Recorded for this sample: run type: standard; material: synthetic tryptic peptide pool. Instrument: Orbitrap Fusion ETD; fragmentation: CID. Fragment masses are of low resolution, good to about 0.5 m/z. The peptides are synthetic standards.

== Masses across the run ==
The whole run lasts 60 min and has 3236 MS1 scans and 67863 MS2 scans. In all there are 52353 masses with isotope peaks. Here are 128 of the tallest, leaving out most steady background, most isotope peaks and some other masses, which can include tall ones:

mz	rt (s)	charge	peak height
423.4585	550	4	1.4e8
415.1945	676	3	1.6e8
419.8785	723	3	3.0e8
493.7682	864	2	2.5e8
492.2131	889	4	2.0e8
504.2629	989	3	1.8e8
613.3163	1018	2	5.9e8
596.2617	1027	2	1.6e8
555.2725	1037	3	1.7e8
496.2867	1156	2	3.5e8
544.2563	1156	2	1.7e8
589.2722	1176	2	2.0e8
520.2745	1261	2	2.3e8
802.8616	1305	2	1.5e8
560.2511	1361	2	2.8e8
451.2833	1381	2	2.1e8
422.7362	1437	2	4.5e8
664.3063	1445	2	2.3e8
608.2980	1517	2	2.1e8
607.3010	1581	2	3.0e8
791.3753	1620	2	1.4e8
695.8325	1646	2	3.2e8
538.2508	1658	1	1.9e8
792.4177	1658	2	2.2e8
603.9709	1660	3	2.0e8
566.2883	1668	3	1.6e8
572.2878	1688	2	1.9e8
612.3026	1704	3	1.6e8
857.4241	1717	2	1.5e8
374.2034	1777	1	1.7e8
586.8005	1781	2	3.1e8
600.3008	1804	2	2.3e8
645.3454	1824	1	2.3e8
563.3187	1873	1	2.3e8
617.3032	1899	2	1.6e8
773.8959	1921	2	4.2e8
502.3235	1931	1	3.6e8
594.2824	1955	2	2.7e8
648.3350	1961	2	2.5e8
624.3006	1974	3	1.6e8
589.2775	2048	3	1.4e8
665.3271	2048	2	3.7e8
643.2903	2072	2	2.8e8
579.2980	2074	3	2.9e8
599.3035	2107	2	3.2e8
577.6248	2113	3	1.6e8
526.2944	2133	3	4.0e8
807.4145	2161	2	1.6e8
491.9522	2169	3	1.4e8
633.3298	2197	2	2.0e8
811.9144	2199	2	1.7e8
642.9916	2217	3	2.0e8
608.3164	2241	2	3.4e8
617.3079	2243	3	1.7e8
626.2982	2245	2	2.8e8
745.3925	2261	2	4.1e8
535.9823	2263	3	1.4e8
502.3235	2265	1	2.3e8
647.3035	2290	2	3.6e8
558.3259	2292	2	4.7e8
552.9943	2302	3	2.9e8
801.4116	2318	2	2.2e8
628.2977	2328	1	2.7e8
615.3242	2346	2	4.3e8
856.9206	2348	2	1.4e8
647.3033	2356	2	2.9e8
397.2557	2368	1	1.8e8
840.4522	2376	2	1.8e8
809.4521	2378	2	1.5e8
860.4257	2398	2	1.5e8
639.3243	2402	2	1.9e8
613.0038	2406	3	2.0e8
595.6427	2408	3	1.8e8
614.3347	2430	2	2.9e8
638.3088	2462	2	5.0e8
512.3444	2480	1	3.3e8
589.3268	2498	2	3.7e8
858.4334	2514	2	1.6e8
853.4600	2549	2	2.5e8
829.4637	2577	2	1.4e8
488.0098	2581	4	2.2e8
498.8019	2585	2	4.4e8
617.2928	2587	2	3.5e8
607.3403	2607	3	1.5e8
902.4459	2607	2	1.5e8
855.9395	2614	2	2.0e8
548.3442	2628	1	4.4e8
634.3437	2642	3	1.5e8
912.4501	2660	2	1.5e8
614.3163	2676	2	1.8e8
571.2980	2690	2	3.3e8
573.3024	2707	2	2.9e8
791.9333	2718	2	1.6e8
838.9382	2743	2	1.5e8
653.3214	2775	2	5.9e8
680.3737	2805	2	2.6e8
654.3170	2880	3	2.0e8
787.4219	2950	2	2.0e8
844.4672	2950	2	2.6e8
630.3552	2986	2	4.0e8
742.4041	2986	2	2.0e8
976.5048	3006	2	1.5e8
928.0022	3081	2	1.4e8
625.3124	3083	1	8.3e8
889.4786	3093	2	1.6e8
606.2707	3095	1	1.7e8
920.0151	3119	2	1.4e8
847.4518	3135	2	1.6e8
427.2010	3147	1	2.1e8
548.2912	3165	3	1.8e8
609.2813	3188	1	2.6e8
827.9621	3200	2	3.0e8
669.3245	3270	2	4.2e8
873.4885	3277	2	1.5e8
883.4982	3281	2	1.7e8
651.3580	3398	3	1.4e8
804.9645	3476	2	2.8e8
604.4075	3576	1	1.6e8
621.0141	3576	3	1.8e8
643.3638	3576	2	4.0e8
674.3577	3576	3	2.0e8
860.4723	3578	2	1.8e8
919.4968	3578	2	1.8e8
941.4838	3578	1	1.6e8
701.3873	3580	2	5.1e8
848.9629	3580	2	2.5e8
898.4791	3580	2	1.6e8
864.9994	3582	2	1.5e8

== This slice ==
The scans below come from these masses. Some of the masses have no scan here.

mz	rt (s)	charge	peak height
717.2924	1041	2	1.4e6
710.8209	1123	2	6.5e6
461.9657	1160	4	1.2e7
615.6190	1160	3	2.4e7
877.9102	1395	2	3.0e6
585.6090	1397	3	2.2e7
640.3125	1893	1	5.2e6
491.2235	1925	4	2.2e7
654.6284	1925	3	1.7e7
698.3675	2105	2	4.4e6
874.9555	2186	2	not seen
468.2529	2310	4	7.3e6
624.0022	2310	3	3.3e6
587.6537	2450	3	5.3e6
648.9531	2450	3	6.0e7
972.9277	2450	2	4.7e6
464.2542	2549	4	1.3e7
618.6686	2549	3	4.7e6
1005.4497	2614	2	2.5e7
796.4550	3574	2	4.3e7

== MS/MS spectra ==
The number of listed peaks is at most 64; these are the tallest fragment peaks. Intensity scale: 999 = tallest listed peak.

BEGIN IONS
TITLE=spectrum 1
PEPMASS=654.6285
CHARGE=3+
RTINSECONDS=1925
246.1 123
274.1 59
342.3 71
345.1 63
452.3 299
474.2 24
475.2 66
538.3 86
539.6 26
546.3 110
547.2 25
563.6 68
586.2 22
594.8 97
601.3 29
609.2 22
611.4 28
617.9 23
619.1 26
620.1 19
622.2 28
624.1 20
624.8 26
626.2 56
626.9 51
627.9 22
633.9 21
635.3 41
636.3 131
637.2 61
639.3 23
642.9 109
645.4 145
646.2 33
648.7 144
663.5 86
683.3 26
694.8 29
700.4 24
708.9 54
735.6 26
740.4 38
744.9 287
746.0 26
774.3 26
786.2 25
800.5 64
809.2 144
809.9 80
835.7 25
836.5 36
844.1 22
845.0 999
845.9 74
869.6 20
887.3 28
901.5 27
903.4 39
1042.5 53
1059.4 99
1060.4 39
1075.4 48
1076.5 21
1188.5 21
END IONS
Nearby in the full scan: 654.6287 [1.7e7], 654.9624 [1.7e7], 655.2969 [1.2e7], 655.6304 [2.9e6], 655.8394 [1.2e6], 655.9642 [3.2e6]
Suggested sequence: C[Carbamidomethyl]LAEYHLGDYGHAWNR, 99%
Peak assignments: y(14)^2 at 845.0, y(7)^2 at 452.3, y(12)^2 at 744.9, precursor-18^3 at 648.7, y(13)^2 at 809.2, a(2) at 246.1, y(4) at 546.3, b(9) at 1059.4, y(10)^2 at 594.8, y(9)^2 at 538.3, y(11)^2 at 663.5, y(3) at 475.2, b(3) at 345.1, b(2) at 274.1, b(12)^2 at 708.9, y(9) at 1075.4, b(9)+i at 1060.4, y(7) at 903.4, y(6) at 740.4, b(7) at 887.3, y(15)^2 at 901.5, b(6) at 774.3, y(5) at 683.3, y(4)+i at 547.2, b(4) at 474.2, a(5) at 609.2, y(9)+i at 1076.5, y(10) at 1188.5

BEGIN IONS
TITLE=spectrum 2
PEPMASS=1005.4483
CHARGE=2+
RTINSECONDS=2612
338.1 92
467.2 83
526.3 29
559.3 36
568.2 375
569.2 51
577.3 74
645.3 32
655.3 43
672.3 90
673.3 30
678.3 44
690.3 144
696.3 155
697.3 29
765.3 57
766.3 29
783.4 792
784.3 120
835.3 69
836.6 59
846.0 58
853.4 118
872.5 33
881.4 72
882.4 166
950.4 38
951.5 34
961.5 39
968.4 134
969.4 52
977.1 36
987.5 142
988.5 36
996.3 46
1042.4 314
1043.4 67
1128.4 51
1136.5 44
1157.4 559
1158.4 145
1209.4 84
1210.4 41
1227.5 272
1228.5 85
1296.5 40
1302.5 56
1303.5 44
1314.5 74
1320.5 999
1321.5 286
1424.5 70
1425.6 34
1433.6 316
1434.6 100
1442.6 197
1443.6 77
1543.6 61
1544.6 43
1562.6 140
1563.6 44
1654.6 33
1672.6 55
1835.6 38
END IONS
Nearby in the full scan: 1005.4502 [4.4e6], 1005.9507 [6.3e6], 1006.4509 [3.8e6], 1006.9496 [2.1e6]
Suggested sequence: FTAQEIYDC[Carbamidomethyl]VSQTEYR, 99%
Peak assignments: y(10) at 1320.5, y(6) at 783.4, y(9) at 1157.4, y(4) at 568.2, y(11) at 1433.6, y(8) at 1042.4, y(10)+i at 1321.5, b(10) at 1227.5, b(12) at 1442.6, y(7) at 882.4, y(5) at 696.3, y(9)+i at 1158.4, b(6) at 690.3, y(12) at 1562.6, b(8) at 968.4, y(6)+i at 784.3, b(7) at 853.4, y(11)+i at 1434.6, y(2) at 338.1, b(6)-18 at 672.3, b(10)+i at 1228.5, b(10)-18 at 1209.4, y(3) at 467.2, b(12)+i at 1443.6, b(5) at 577.3, b(11) at 1314.5, y(14)^2 at 881.4, b(12)-18 at 1424.5, b(7)-18 at 835.3, y(8)+i at 1043.4, b(13) at 1543.6, y(13)^2 at 846.0, y(6)-18 at 765.3, y(10)-18 at 1302.5, b(8)+i at 969.4, y(4)+i at 569.2, b(9) at 1128.4, y(5)-18 at 678.3, y(12)+i at 1563.6, b(11)-18 at 1296.5, b(15) at 1835.6, b(8)-18 at 950.4, b(5)-18 at 559.3, y(14)-18^2 at 872.5, b(14)-18 at 1654.6, y(5)+i at 697.3

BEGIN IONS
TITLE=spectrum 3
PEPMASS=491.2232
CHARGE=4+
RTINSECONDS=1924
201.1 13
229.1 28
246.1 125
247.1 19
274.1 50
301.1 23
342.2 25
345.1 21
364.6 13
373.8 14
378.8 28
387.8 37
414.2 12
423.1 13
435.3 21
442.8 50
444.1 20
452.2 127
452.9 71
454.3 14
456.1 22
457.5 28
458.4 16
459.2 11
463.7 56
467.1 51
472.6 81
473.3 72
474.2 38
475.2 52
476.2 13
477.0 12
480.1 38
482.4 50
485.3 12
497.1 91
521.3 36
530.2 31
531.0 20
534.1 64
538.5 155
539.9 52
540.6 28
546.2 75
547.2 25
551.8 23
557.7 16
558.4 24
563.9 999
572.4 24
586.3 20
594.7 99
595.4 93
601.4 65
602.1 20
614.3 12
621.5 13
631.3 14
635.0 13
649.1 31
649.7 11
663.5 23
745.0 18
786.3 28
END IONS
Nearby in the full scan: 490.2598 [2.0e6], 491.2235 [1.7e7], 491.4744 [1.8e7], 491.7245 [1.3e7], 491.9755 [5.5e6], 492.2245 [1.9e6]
The same neutral mass as scan 1, at another charge and at about the same time. Recurring here: scan 1's b(2), b(3), y(3), y(4), y(7)^2, y(9)^2, y(10)^2 and y(11)^2.
Suggested sequence: C[Carbamidomethyl]LAEYHLGDYGHAWNR, 99%
Peak assignments: y(14)^3 at 563.9, y(9)^2 at 538.5, y(7)^2 at 452.2, a(2) at 246.1, y(10)^2 at 594.7, y(12)^3 at 497.1, b(8)^2 at 472.6, y(4) at 546.2, y(3) at 475.2, b(2) at 274.1, y(4)+i at 547.2, y(11)^2 at 663.5, b(4)-18 at 456.1, b(3) at 345.1, y(3)+i at 476.2

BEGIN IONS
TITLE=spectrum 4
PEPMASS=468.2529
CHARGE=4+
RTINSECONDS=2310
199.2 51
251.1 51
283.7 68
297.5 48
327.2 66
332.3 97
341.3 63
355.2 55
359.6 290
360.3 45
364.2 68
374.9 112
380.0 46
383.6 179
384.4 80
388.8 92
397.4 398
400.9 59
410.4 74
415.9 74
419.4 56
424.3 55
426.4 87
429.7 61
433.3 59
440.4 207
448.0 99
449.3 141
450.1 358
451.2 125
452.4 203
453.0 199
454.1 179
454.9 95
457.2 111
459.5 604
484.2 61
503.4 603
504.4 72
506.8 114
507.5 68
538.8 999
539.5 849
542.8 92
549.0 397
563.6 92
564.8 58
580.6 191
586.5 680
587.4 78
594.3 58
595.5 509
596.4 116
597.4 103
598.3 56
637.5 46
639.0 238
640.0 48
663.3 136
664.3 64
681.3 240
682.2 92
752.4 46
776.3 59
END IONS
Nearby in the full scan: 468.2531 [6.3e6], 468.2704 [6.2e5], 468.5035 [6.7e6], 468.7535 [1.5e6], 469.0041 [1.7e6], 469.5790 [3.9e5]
Suggested sequence: IIHETSLAM[Oxidation]NFLHSIK, 99%
Peak assignments: y(9)^2 at 538.8, y(15)^3 or y(10)-18^2 at 586.5, y(8)^2 at 503.4, y(10)^2 at 595.5, y(10)^3 at 397.4, y(14)^3 at 549.0, b(6) at 681.3, y(11)^2 at 639.0, b(6)-18 at 663.3, b(9)^2 at 506.8, b(10)^2 at 563.6, b(6)+i at 682.2, y(11)^3 at 426.4, b(3) at 364.2, b(6)-18+i at 664.3, y(4) at 484.2, b(8)^2 at 433.3, b(5) at 594.3, a(2) at 199.2, b(11)^2 at 637.5

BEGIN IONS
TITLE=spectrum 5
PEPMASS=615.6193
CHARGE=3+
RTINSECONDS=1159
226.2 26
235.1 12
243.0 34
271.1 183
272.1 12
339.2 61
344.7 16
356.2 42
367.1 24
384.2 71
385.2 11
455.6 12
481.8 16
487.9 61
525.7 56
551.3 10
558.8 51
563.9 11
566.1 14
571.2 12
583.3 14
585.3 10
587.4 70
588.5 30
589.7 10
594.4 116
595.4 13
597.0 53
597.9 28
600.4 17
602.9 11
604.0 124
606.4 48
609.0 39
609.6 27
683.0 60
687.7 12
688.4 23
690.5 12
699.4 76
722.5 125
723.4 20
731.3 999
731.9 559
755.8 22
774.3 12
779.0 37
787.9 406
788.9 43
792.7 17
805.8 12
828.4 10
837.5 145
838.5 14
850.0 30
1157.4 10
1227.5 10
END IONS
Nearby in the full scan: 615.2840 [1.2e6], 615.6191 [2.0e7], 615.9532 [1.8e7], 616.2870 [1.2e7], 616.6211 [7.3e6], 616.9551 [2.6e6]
Suggested sequence: GNVIPHTYC[Carbamidomethyl]DHM[Oxidation]SVAK, 99%
Peak assignments: y(12)^2 at 731.3, y(13)^2 at 787.9, b(3) at 271.1, y(14)^2 at 837.5, y(12)-18^2 at 722.5, b(4) at 384.2, y(11)^2 at 683.0, y(13)^3 at 525.7, y(14)^3 at 558.8, a(4) at 356.2, y(13)-18^2 at 779.0, a(3) at 243.0, b(15)^2 at 850.0, precursor-18^3 at 609.6, b(4)-17 at 367.1, y(6) at 688.4, b(13)-18^2 at 755.8, b(4)+i at 385.2

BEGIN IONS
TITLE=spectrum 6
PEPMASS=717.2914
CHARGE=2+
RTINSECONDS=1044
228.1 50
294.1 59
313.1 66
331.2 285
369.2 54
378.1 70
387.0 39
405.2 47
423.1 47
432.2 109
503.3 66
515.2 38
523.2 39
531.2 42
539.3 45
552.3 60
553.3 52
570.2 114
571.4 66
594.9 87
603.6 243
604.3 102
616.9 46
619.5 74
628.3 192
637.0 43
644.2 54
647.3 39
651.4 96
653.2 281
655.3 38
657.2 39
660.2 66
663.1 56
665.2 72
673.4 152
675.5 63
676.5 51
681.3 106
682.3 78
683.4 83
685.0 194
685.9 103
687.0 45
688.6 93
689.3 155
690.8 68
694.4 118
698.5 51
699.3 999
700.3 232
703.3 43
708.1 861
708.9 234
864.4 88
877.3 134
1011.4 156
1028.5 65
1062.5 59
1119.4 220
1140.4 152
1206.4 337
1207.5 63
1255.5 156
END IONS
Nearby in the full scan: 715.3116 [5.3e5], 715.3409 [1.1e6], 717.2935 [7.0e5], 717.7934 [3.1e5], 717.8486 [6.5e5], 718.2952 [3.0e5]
Suggested sequence: NLSGGQGHIM[Oxidation]EDC[Carbamidomethyl], 99%
Peak assignments: precursor-18^2 at 708.1, y(11) at 1206.4, y(11)^2 at 603.6, y(10) at 1119.4, b(12)^2 at 628.3, b(12) at 1255.5, b(10) at 1011.4, b(11) at 1140.4, y(7) at 877.3, y(4) at 570.2, y(12)-18^2 at 651.4, b(9) at 864.4, y(11)-18^2 at 594.9, y(5)-18 at 665.2, y(12)^2 at 660.2, y(8)^2 at 503.3, y(11)+i at 1207.5, y(9) at 1062.5, y(2) at 294.1, b(2) at 228.1, y(3) at 423.1, y(3)-18 at 405.2, b(6)-18 at 539.3

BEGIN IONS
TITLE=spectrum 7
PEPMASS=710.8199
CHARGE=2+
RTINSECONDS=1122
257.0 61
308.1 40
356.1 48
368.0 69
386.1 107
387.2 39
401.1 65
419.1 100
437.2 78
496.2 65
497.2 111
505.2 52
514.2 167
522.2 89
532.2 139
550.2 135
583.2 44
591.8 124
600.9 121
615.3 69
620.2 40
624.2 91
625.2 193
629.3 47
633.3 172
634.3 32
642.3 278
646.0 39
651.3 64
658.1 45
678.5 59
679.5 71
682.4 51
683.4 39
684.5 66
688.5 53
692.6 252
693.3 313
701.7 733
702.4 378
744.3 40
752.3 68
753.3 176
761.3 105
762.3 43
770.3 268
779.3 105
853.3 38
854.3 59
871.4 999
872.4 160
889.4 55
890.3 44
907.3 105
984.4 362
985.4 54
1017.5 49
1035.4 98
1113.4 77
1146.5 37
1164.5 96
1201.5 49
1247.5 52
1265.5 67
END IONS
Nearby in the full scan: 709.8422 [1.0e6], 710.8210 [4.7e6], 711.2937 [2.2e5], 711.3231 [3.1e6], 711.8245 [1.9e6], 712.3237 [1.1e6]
Suggested sequence: YGSELTQQQETH, 99%
Peak assignments: y(7) at 871.4, precursor-18^2 at 701.7, y(8) at 984.4, y(5) at 642.3, y(6) at 770.3, y(5)-17 at 625.2, y(6)-17 at 753.3, b(6)-18 at 633.3, y(4) at 514.2, y(7)+i at 872.4, b(5)-18 at 532.2, b(5) at 550.2, y(10)-18^2 at 591.8, y(10)^2 at 600.9, y(4)-17 at 497.2, y(3) at 386.1, b(7) at 779.3, b(7)-18 at 761.3, b(8) at 907.3, b(4)-18 at 419.1, b(9) at 1035.4, b(10) at 1164.5, y(5)-18 at 624.2, a(5) at 522.2, b(4) at 437.2, y(9) at 1113.4, y(3)-18 at 368.0, y(6)-18 at 752.3, b(11) at 1265.5, y(4)-18 at 496.2, b(6) at 651.3, y(2) at 257.0, y(7)-17 at 854.3, b(8)-18 at 889.4, y(8)+i at 985.4, b(11)-18 at 1247.5, b(9)-18 at 1017.5, y(11)^2 at 629.3, b(3) at 308.1, y(3)+i at 387.2, y(7)-18 at 853.3, b(10)-18 at 1146.5, b(6)-18+i at 634.3

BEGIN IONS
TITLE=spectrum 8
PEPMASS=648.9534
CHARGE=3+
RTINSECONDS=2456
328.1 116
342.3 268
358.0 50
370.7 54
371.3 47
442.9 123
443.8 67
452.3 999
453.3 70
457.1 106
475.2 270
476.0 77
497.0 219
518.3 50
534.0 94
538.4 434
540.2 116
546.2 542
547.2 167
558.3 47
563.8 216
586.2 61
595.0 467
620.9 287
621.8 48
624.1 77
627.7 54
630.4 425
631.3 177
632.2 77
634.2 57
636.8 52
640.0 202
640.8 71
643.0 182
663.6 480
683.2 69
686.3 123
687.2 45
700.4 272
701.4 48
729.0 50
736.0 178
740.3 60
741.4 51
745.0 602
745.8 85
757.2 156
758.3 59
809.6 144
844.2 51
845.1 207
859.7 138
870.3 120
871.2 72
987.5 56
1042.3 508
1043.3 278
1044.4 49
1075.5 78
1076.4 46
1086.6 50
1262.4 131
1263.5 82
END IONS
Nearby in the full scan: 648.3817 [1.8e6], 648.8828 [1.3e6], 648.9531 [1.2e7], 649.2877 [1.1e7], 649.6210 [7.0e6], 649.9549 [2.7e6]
Against scan 1, this peptide measures about 17.03 Da lighter. Recurring here: that scan's y(7)^2, y(9), y(9)^2, y(10)^2, y(11)^2, y(12)^2, y(13)^2 and y(14)^2. Shifted by that mass: that scan's b(3) to 328.1, b(4) to 457.1, b(6) to 757.2, b(7) to 870.3, b(9) to 1042.3.
Suggested sequence: C[Pyro-carbamidomethyl]LAEYHLGDYGHAWNR, 75%
Peak assignments: y(7)^2 at 452.3, y(12)^2 at 745.0, y(4) at 546.2, b(9) at 1042.3, y(11)^2 at 663.6, y(10)^2 at 595.0, y(9)^2 at 538.4, b(9)+i at 1043.3, b(12)^2 at 700.4, y(3) at 475.2, y(5)^2 at 342.3, y(12)^3 at 497.0, y(14)^3 at 563.8, y(14)^2 at 845.1, precursor-18^3 at 643.0, b(13)^2 or y(12)-18^2 at 736.0, y(4)+i at 547.2, b(6) at 757.2, y(13)^2 at 809.6, b(11) at 1262.4, b(7) at 870.3, y(13)^3 at 540.2, b(3) at 328.1, b(4) at 457.1, b(11)+i at 1263.5, y(9) at 1075.5, y(3)+i at 476.0, b(7)+i at 871.2, y(5) at 683.2, y(6) at 740.3, b(6)+i at 758.3, y(6)^2 at 370.7, y(9)+i at 1076.4

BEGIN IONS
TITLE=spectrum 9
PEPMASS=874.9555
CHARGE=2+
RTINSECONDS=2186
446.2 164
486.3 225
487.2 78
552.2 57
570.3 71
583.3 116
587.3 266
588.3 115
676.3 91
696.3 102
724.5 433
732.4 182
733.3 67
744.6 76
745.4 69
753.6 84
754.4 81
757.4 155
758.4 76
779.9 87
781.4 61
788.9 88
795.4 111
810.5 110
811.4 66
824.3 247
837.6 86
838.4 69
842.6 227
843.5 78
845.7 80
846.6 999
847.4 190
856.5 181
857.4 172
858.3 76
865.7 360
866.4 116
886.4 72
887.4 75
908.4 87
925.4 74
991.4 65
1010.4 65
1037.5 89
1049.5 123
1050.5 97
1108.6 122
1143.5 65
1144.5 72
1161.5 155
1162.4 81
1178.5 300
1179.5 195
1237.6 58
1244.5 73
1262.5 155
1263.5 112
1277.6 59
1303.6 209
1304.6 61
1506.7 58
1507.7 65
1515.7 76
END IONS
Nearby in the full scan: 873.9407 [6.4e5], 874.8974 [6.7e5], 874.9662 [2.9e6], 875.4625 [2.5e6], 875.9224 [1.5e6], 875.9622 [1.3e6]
Suggested sequence: ATEPLEAEIVLHPDSK, 99%
Peak assignments: y(13)^2 at 724.5, precursor-18^2 at 865.7, b(12) at 1303.6, y(4) at 446.2, y(10) at 1108.6, y(5) at 583.3, y(7) at 795.4, y(6) at 696.3, y(12)^2 at 676.3, y(9) at 1037.5, y(14)^2 at 788.9, y(14)-18^2 at 779.9, y(8) at 908.4, b(14) at 1515.7, b(12)+i at 1304.6, y(11) at 1237.6

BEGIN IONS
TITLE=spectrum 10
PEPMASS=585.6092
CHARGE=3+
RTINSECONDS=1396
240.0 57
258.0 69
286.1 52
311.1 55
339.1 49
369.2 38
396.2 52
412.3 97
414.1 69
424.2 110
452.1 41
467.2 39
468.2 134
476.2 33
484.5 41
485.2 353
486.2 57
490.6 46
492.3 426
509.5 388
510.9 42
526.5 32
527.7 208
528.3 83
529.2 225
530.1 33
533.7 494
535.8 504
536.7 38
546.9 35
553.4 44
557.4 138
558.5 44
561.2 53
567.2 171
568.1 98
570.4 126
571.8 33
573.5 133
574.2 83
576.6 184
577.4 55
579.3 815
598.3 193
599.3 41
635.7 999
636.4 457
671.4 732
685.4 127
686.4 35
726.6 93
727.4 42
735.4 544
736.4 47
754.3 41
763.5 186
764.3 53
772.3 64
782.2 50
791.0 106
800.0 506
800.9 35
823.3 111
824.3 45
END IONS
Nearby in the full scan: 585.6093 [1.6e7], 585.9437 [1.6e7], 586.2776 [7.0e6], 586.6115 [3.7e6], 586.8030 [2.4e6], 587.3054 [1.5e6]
Suggested sequence: GVEQAISSC[Carbamidomethyl]PEEVHGR, 99%
Peak assignments: y(11)^2 at 635.7, y(10)^2 at 579.3, y(12)^2 at 671.4, y(13)^2 at 735.4, y(14)^2 at 800.0, y(9)^2 at 535.8, y(14)^3 at 533.7, y(8)^2 at 492.3, b(5) at 485.2, b(6) at 598.3, y(4) or b(5)-17 at 468.2, b(7) at 685.4, y(10)-18^2 or a(6) at 570.4, y(7) at 823.3, y(11)^3 at 424.2, b(15)^2 or y(14)-18^2 at 791.0, y(7)^2 at 412.3, b(4) at 414.1, b(8) at 772.3, b(5)+i at 486.2, b(3) at 286.1, y(7)+i at 824.3, b(6)+i at 599.3, y(3) at 369.2, b(7)+i at 686.4

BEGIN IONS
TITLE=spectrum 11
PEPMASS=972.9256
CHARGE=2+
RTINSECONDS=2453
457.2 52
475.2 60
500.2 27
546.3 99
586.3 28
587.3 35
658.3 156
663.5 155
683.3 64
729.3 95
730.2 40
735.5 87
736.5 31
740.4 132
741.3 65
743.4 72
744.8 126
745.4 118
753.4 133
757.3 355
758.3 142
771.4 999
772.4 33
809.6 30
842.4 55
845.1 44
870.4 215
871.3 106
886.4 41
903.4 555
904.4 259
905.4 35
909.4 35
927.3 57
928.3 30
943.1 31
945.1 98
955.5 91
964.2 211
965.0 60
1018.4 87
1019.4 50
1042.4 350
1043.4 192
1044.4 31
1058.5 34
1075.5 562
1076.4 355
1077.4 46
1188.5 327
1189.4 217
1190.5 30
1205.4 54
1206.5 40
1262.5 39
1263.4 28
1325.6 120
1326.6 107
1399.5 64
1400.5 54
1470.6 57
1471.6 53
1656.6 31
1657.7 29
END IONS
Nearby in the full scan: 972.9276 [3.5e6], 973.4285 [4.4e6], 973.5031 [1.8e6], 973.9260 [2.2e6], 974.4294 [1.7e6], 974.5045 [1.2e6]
Compared with scan 1, the neutral mass is about 17.03 Da lighter. The peaks in common include scan 1's y(5), y(6), y(7), y(9), y(10), y(11)^2, y(12)^2 and y(14)^2. Shifted by that mass: that scan's b(6) to 757.3, b(7) to 870.4, b(9) to 1042.4.
Suggested sequence: C[Pyro-carbamidomethyl]LAEYHLGDYGHAWNR, 75%
Peak assignments: y(9) at 1075.5, y(7) at 903.4, y(9)+i at 1076.4, b(6) at 757.3, b(9) at 1042.4, y(10) at 1188.5, y(7)+i at 904.4, y(10)+i at 1189.4, b(7) at 870.4, precursor-18^2 at 964.2, b(9)+i at 1043.4, y(11)^2 at 663.5, b(6)+i at 758.3, y(6) at 740.4, y(12)^2 at 744.8, y(11) at 1325.6, y(11)+i at 1326.6, b(7)+i at 871.3, y(4) at 546.3, a(6) at 729.3, y(8) at 1018.4, y(6)+i at 741.3, b(12) at 1399.5, y(5) at 683.3, y(3) at 475.2, b(13) at 1470.6, b(8) at 927.3, a(7) at 842.4, b(10) at 1205.4, b(12)+i at 1400.5, y(8)+i at 1019.4, y(14)^2 at 845.1, y(7)-17 at 886.4, b(10)+i at 1206.5, b(11) at 1262.5, b(8)-18 at 909.4, y(9)-17 at 1058.5, b(14) at 1656.6, b(8)+i at 928.3, b(14)+i at 1657.7, b(11)+i at 1263.4

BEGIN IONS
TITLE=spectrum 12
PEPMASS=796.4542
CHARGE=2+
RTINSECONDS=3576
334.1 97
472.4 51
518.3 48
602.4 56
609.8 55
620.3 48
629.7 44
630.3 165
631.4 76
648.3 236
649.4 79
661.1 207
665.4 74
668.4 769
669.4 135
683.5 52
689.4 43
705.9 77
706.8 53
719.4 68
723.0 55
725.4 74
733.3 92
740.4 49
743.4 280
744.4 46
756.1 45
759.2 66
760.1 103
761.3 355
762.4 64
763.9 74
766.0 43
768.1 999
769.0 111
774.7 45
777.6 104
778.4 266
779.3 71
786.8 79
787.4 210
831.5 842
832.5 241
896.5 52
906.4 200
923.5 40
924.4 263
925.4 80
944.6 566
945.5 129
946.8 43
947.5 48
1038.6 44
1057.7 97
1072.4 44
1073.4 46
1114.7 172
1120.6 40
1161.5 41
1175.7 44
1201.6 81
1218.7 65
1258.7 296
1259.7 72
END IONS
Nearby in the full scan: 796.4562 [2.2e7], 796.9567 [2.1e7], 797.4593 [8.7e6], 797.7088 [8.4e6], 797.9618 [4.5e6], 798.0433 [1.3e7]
Suggested sequence: FWGSGLLYPVALLR, 99%
Peak assignments: y(7) at 831.5, y(6) at 668.4, y(8) at 944.6, b(7) at 761.3, y(12) at 1258.7, b(7)-18 at 743.4, b(8) at 924.4, y(7)+i at 832.5, b(6) at 648.3, precursor-18^2 at 787.4, b(8)-18 at 906.4, y(10) at 1114.7, b(6)-18 at 630.3, y(6)+i at 669.4, y(8)+i at 945.5, y(9) at 1057.7, b(2) at 334.1, y(11) at 1201.6, b(8)+i at 925.4, b(6)+i at 649.4, b(6)-18+i at 631.4, y(12)+i at 1259.7, b(7)+i at 762.4, y(13)^2 at 723.0, a(8) at 896.5, y(4) at 472.4, a(6) at 620.3, b(7)-18+i at 744.4, b(10) at 1120.6

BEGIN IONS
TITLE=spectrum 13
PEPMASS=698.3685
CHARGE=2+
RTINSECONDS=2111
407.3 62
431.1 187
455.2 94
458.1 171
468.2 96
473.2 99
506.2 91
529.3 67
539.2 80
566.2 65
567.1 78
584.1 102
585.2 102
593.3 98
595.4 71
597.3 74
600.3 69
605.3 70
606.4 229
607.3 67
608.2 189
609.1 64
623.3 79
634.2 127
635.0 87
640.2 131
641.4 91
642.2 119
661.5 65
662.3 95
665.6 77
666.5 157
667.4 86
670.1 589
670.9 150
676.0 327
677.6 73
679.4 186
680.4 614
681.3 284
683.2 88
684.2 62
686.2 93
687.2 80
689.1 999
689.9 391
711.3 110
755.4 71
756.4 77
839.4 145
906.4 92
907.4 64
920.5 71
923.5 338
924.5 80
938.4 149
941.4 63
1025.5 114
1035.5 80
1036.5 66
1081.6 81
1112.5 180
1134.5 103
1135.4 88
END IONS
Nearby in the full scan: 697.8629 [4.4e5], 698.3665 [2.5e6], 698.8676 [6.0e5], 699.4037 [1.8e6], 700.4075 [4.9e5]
Suggested sequence: LAVSWQATAYASK, 99%
Peak assignments: precursor-18^2 at 689.1, y(11)^2 at 606.4, y(10) at 1112.5, y(8) at 839.4, y(6) at 640.2, y(9) at 1025.5, y(7) at 711.3, y(4) at 468.2, y(6)-17 at 623.3, b(7) at 756.4, y(11)-18^2 at 597.3, a(5) at 529.3

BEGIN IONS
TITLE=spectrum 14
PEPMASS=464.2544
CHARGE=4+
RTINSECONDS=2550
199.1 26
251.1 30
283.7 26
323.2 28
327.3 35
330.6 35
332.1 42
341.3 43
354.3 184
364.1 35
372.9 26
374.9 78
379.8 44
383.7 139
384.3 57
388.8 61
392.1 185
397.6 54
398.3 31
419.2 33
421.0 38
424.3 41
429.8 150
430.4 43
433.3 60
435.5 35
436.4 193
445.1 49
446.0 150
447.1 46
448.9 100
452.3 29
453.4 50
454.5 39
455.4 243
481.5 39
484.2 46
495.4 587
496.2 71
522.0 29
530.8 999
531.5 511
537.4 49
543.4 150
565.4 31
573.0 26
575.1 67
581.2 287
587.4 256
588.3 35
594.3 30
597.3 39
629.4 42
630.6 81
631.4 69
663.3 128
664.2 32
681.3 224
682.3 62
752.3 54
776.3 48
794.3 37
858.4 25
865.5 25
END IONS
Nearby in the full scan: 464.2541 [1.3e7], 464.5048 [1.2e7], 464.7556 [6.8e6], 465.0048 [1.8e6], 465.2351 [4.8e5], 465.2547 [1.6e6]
Against scan 4, this peptide measures about 15.99 Da lighter. The peaks in common include scan 4's b(3), b(5) and y(4). Moved by the same mass, divided by the ion's charge: that scan's y(8)^2 to 495.4, y(9)^2 to 530.8, y(10)^2 to 587.4, y(10)^3 to 392.1, y(14)^3 to 543.4.
Suggested sequence: IIHETSLAMNFLHSIK, 99%
Peak assignments: y(9)^2 at 530.8, y(8)^2 at 495.4, y(15)^3 at 581.2, y(10)^2 at 587.4, b(6) or y(12)^2 at 681.3, y(10)^3 at 392.1, y(9)^3 at 354.3, y(7)^2 at 429.8, y(14)^3 at 543.4, b(6)-18 at 663.3, y(4) at 484.2, y(5) at 597.3, b(7) at 794.3, b(3) at 364.1, b(6)-18+i at 664.2, b(5) at 594.3, y(7) at 858.4, b(8) at 865.5

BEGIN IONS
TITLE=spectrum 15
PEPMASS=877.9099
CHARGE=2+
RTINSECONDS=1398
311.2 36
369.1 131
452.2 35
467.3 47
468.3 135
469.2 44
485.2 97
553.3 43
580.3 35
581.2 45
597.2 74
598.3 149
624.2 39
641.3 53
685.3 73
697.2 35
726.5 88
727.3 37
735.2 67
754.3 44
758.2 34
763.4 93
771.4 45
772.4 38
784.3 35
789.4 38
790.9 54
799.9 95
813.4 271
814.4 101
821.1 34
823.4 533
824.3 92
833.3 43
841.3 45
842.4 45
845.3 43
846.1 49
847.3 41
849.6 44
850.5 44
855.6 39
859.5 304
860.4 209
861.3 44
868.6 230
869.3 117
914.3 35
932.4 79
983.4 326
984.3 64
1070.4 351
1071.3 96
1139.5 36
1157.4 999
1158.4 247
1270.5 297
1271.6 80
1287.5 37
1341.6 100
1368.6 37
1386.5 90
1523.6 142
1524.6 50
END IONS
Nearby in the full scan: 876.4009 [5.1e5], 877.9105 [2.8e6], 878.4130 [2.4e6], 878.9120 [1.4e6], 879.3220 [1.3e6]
The same neutral mass as scan 10, in a different charge state and at about the same time. Shared peaks include that scan's b(5), b(6), b(7), y(3), y(7), y(13)^2 and y(14)^2.
Suggested sequence: GVEQAISSC[Carbamidomethyl]PEEVHGR, 99%
Peak assignments: y(10) at 1157.4, y(7) at 823.4, y(9) at 1070.4, y(8) at 983.4, y(11) at 1270.5, precursor-18^2 at 868.6, b(6) at 598.3, b(14) at 1523.6, y(4) at 468.3, y(3) at 369.1, y(12) at 1341.6, b(5) at 485.2, y(9)+i at 1071.3, y(14)^2 at 799.9, y(7)+i at 824.3, b(13) at 1386.5, y(13)-18^2 or y(6) at 726.5, y(11)+i at 1271.6, b(9) at 932.4, y(5) at 597.2, b(7) at 685.3, y(13)^2 at 735.2, y(8)+i at 984.3, b(14)+i at 1524.6, b(5)-18 at 467.3, b(6)-17 at 581.2, y(4)+i at 469.2, y(15)^2 at 849.6, b(8)-18 at 754.3, b(13)-18 at 1368.6, b(12) at 1287.5, y(10)-18 at 1139.5, b(9)-18 at 914.3

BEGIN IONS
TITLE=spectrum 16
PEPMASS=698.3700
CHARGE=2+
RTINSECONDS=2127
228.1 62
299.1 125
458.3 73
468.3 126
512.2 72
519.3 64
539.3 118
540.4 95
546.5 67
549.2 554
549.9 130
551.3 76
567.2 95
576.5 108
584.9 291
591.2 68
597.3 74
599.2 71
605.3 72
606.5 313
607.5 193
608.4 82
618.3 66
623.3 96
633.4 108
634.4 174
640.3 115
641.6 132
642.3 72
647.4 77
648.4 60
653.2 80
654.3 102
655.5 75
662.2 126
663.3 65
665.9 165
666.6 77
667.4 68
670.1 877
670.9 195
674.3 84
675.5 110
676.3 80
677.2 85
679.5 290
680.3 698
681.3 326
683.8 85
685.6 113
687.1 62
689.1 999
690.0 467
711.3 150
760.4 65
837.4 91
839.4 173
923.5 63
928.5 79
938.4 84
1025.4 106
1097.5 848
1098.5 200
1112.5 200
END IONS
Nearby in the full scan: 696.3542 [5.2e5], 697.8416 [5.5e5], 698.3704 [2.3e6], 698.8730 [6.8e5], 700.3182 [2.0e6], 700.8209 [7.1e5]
The same precursor as scan 13 and at about the same time. Recurring here: scan 13's y(4), y(6), y(7), y(8), y(9), y(10) and y(11)^2.
Suggested sequence: LAVSWQATAYASK, 99%
Peak assignments: precursor-18^2 at 689.1, y(11)^2 at 606.5, y(10) at 1112.5, y(8) at 839.4, y(7) at 711.3, y(4) at 468.3, y(5) or b(5)-18 at 539.3, y(6) at 640.3, y(9) at 1025.4, y(6)-17 at 623.3, b(9) at 928.5, y(11)-18^2 at 597.3

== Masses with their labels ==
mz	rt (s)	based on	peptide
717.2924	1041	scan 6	NLSGGQGHIM[Oxidation]EDC[Carbamidomethyl]
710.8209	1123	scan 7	YGSELTQQQETH
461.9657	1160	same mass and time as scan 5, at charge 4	GNVIPHTYC[Carbamidomethyl]DHM[Oxidation]SVAK
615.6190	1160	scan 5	GNVIPHTYC[Carbamidomethyl]DHM[Oxidation]SVAK
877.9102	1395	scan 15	GVEQAISSC[Carbamidomethyl]PEEVHGR
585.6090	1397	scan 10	GVEQAISSC[Carbamidomethyl]PEEVHGR
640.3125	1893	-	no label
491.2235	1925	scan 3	C[Carbamidomethyl]LAEYHLGDYGHAWNR
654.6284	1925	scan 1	C[Carbamidomethyl]LAEYHLGDYGHAWNR
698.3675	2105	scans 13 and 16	LAVSWQATAYASK
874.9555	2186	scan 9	ATEPLEAEIVLHPDSK
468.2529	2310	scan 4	IIHETSLAM[Oxidation]NFLHSIK
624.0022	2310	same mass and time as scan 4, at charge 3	IIHETSLAM[Oxidation]NFLHSIK
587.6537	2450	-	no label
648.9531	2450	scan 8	C[Pyro-carbamidomethyl]LAEYHLGDYGHAWNR (uncertain)
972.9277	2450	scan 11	C[Pyro-carbamidomethyl]LAEYHLGDYGHAWNR (uncertain)
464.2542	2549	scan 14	IIHETSLAMNFLHSIK
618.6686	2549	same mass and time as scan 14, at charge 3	IIHETSLAMNFLHSIK
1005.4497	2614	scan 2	FTAQEIYDC[Carbamidomethyl]VSQTEYR
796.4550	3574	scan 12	FWGSGLLYPVALLR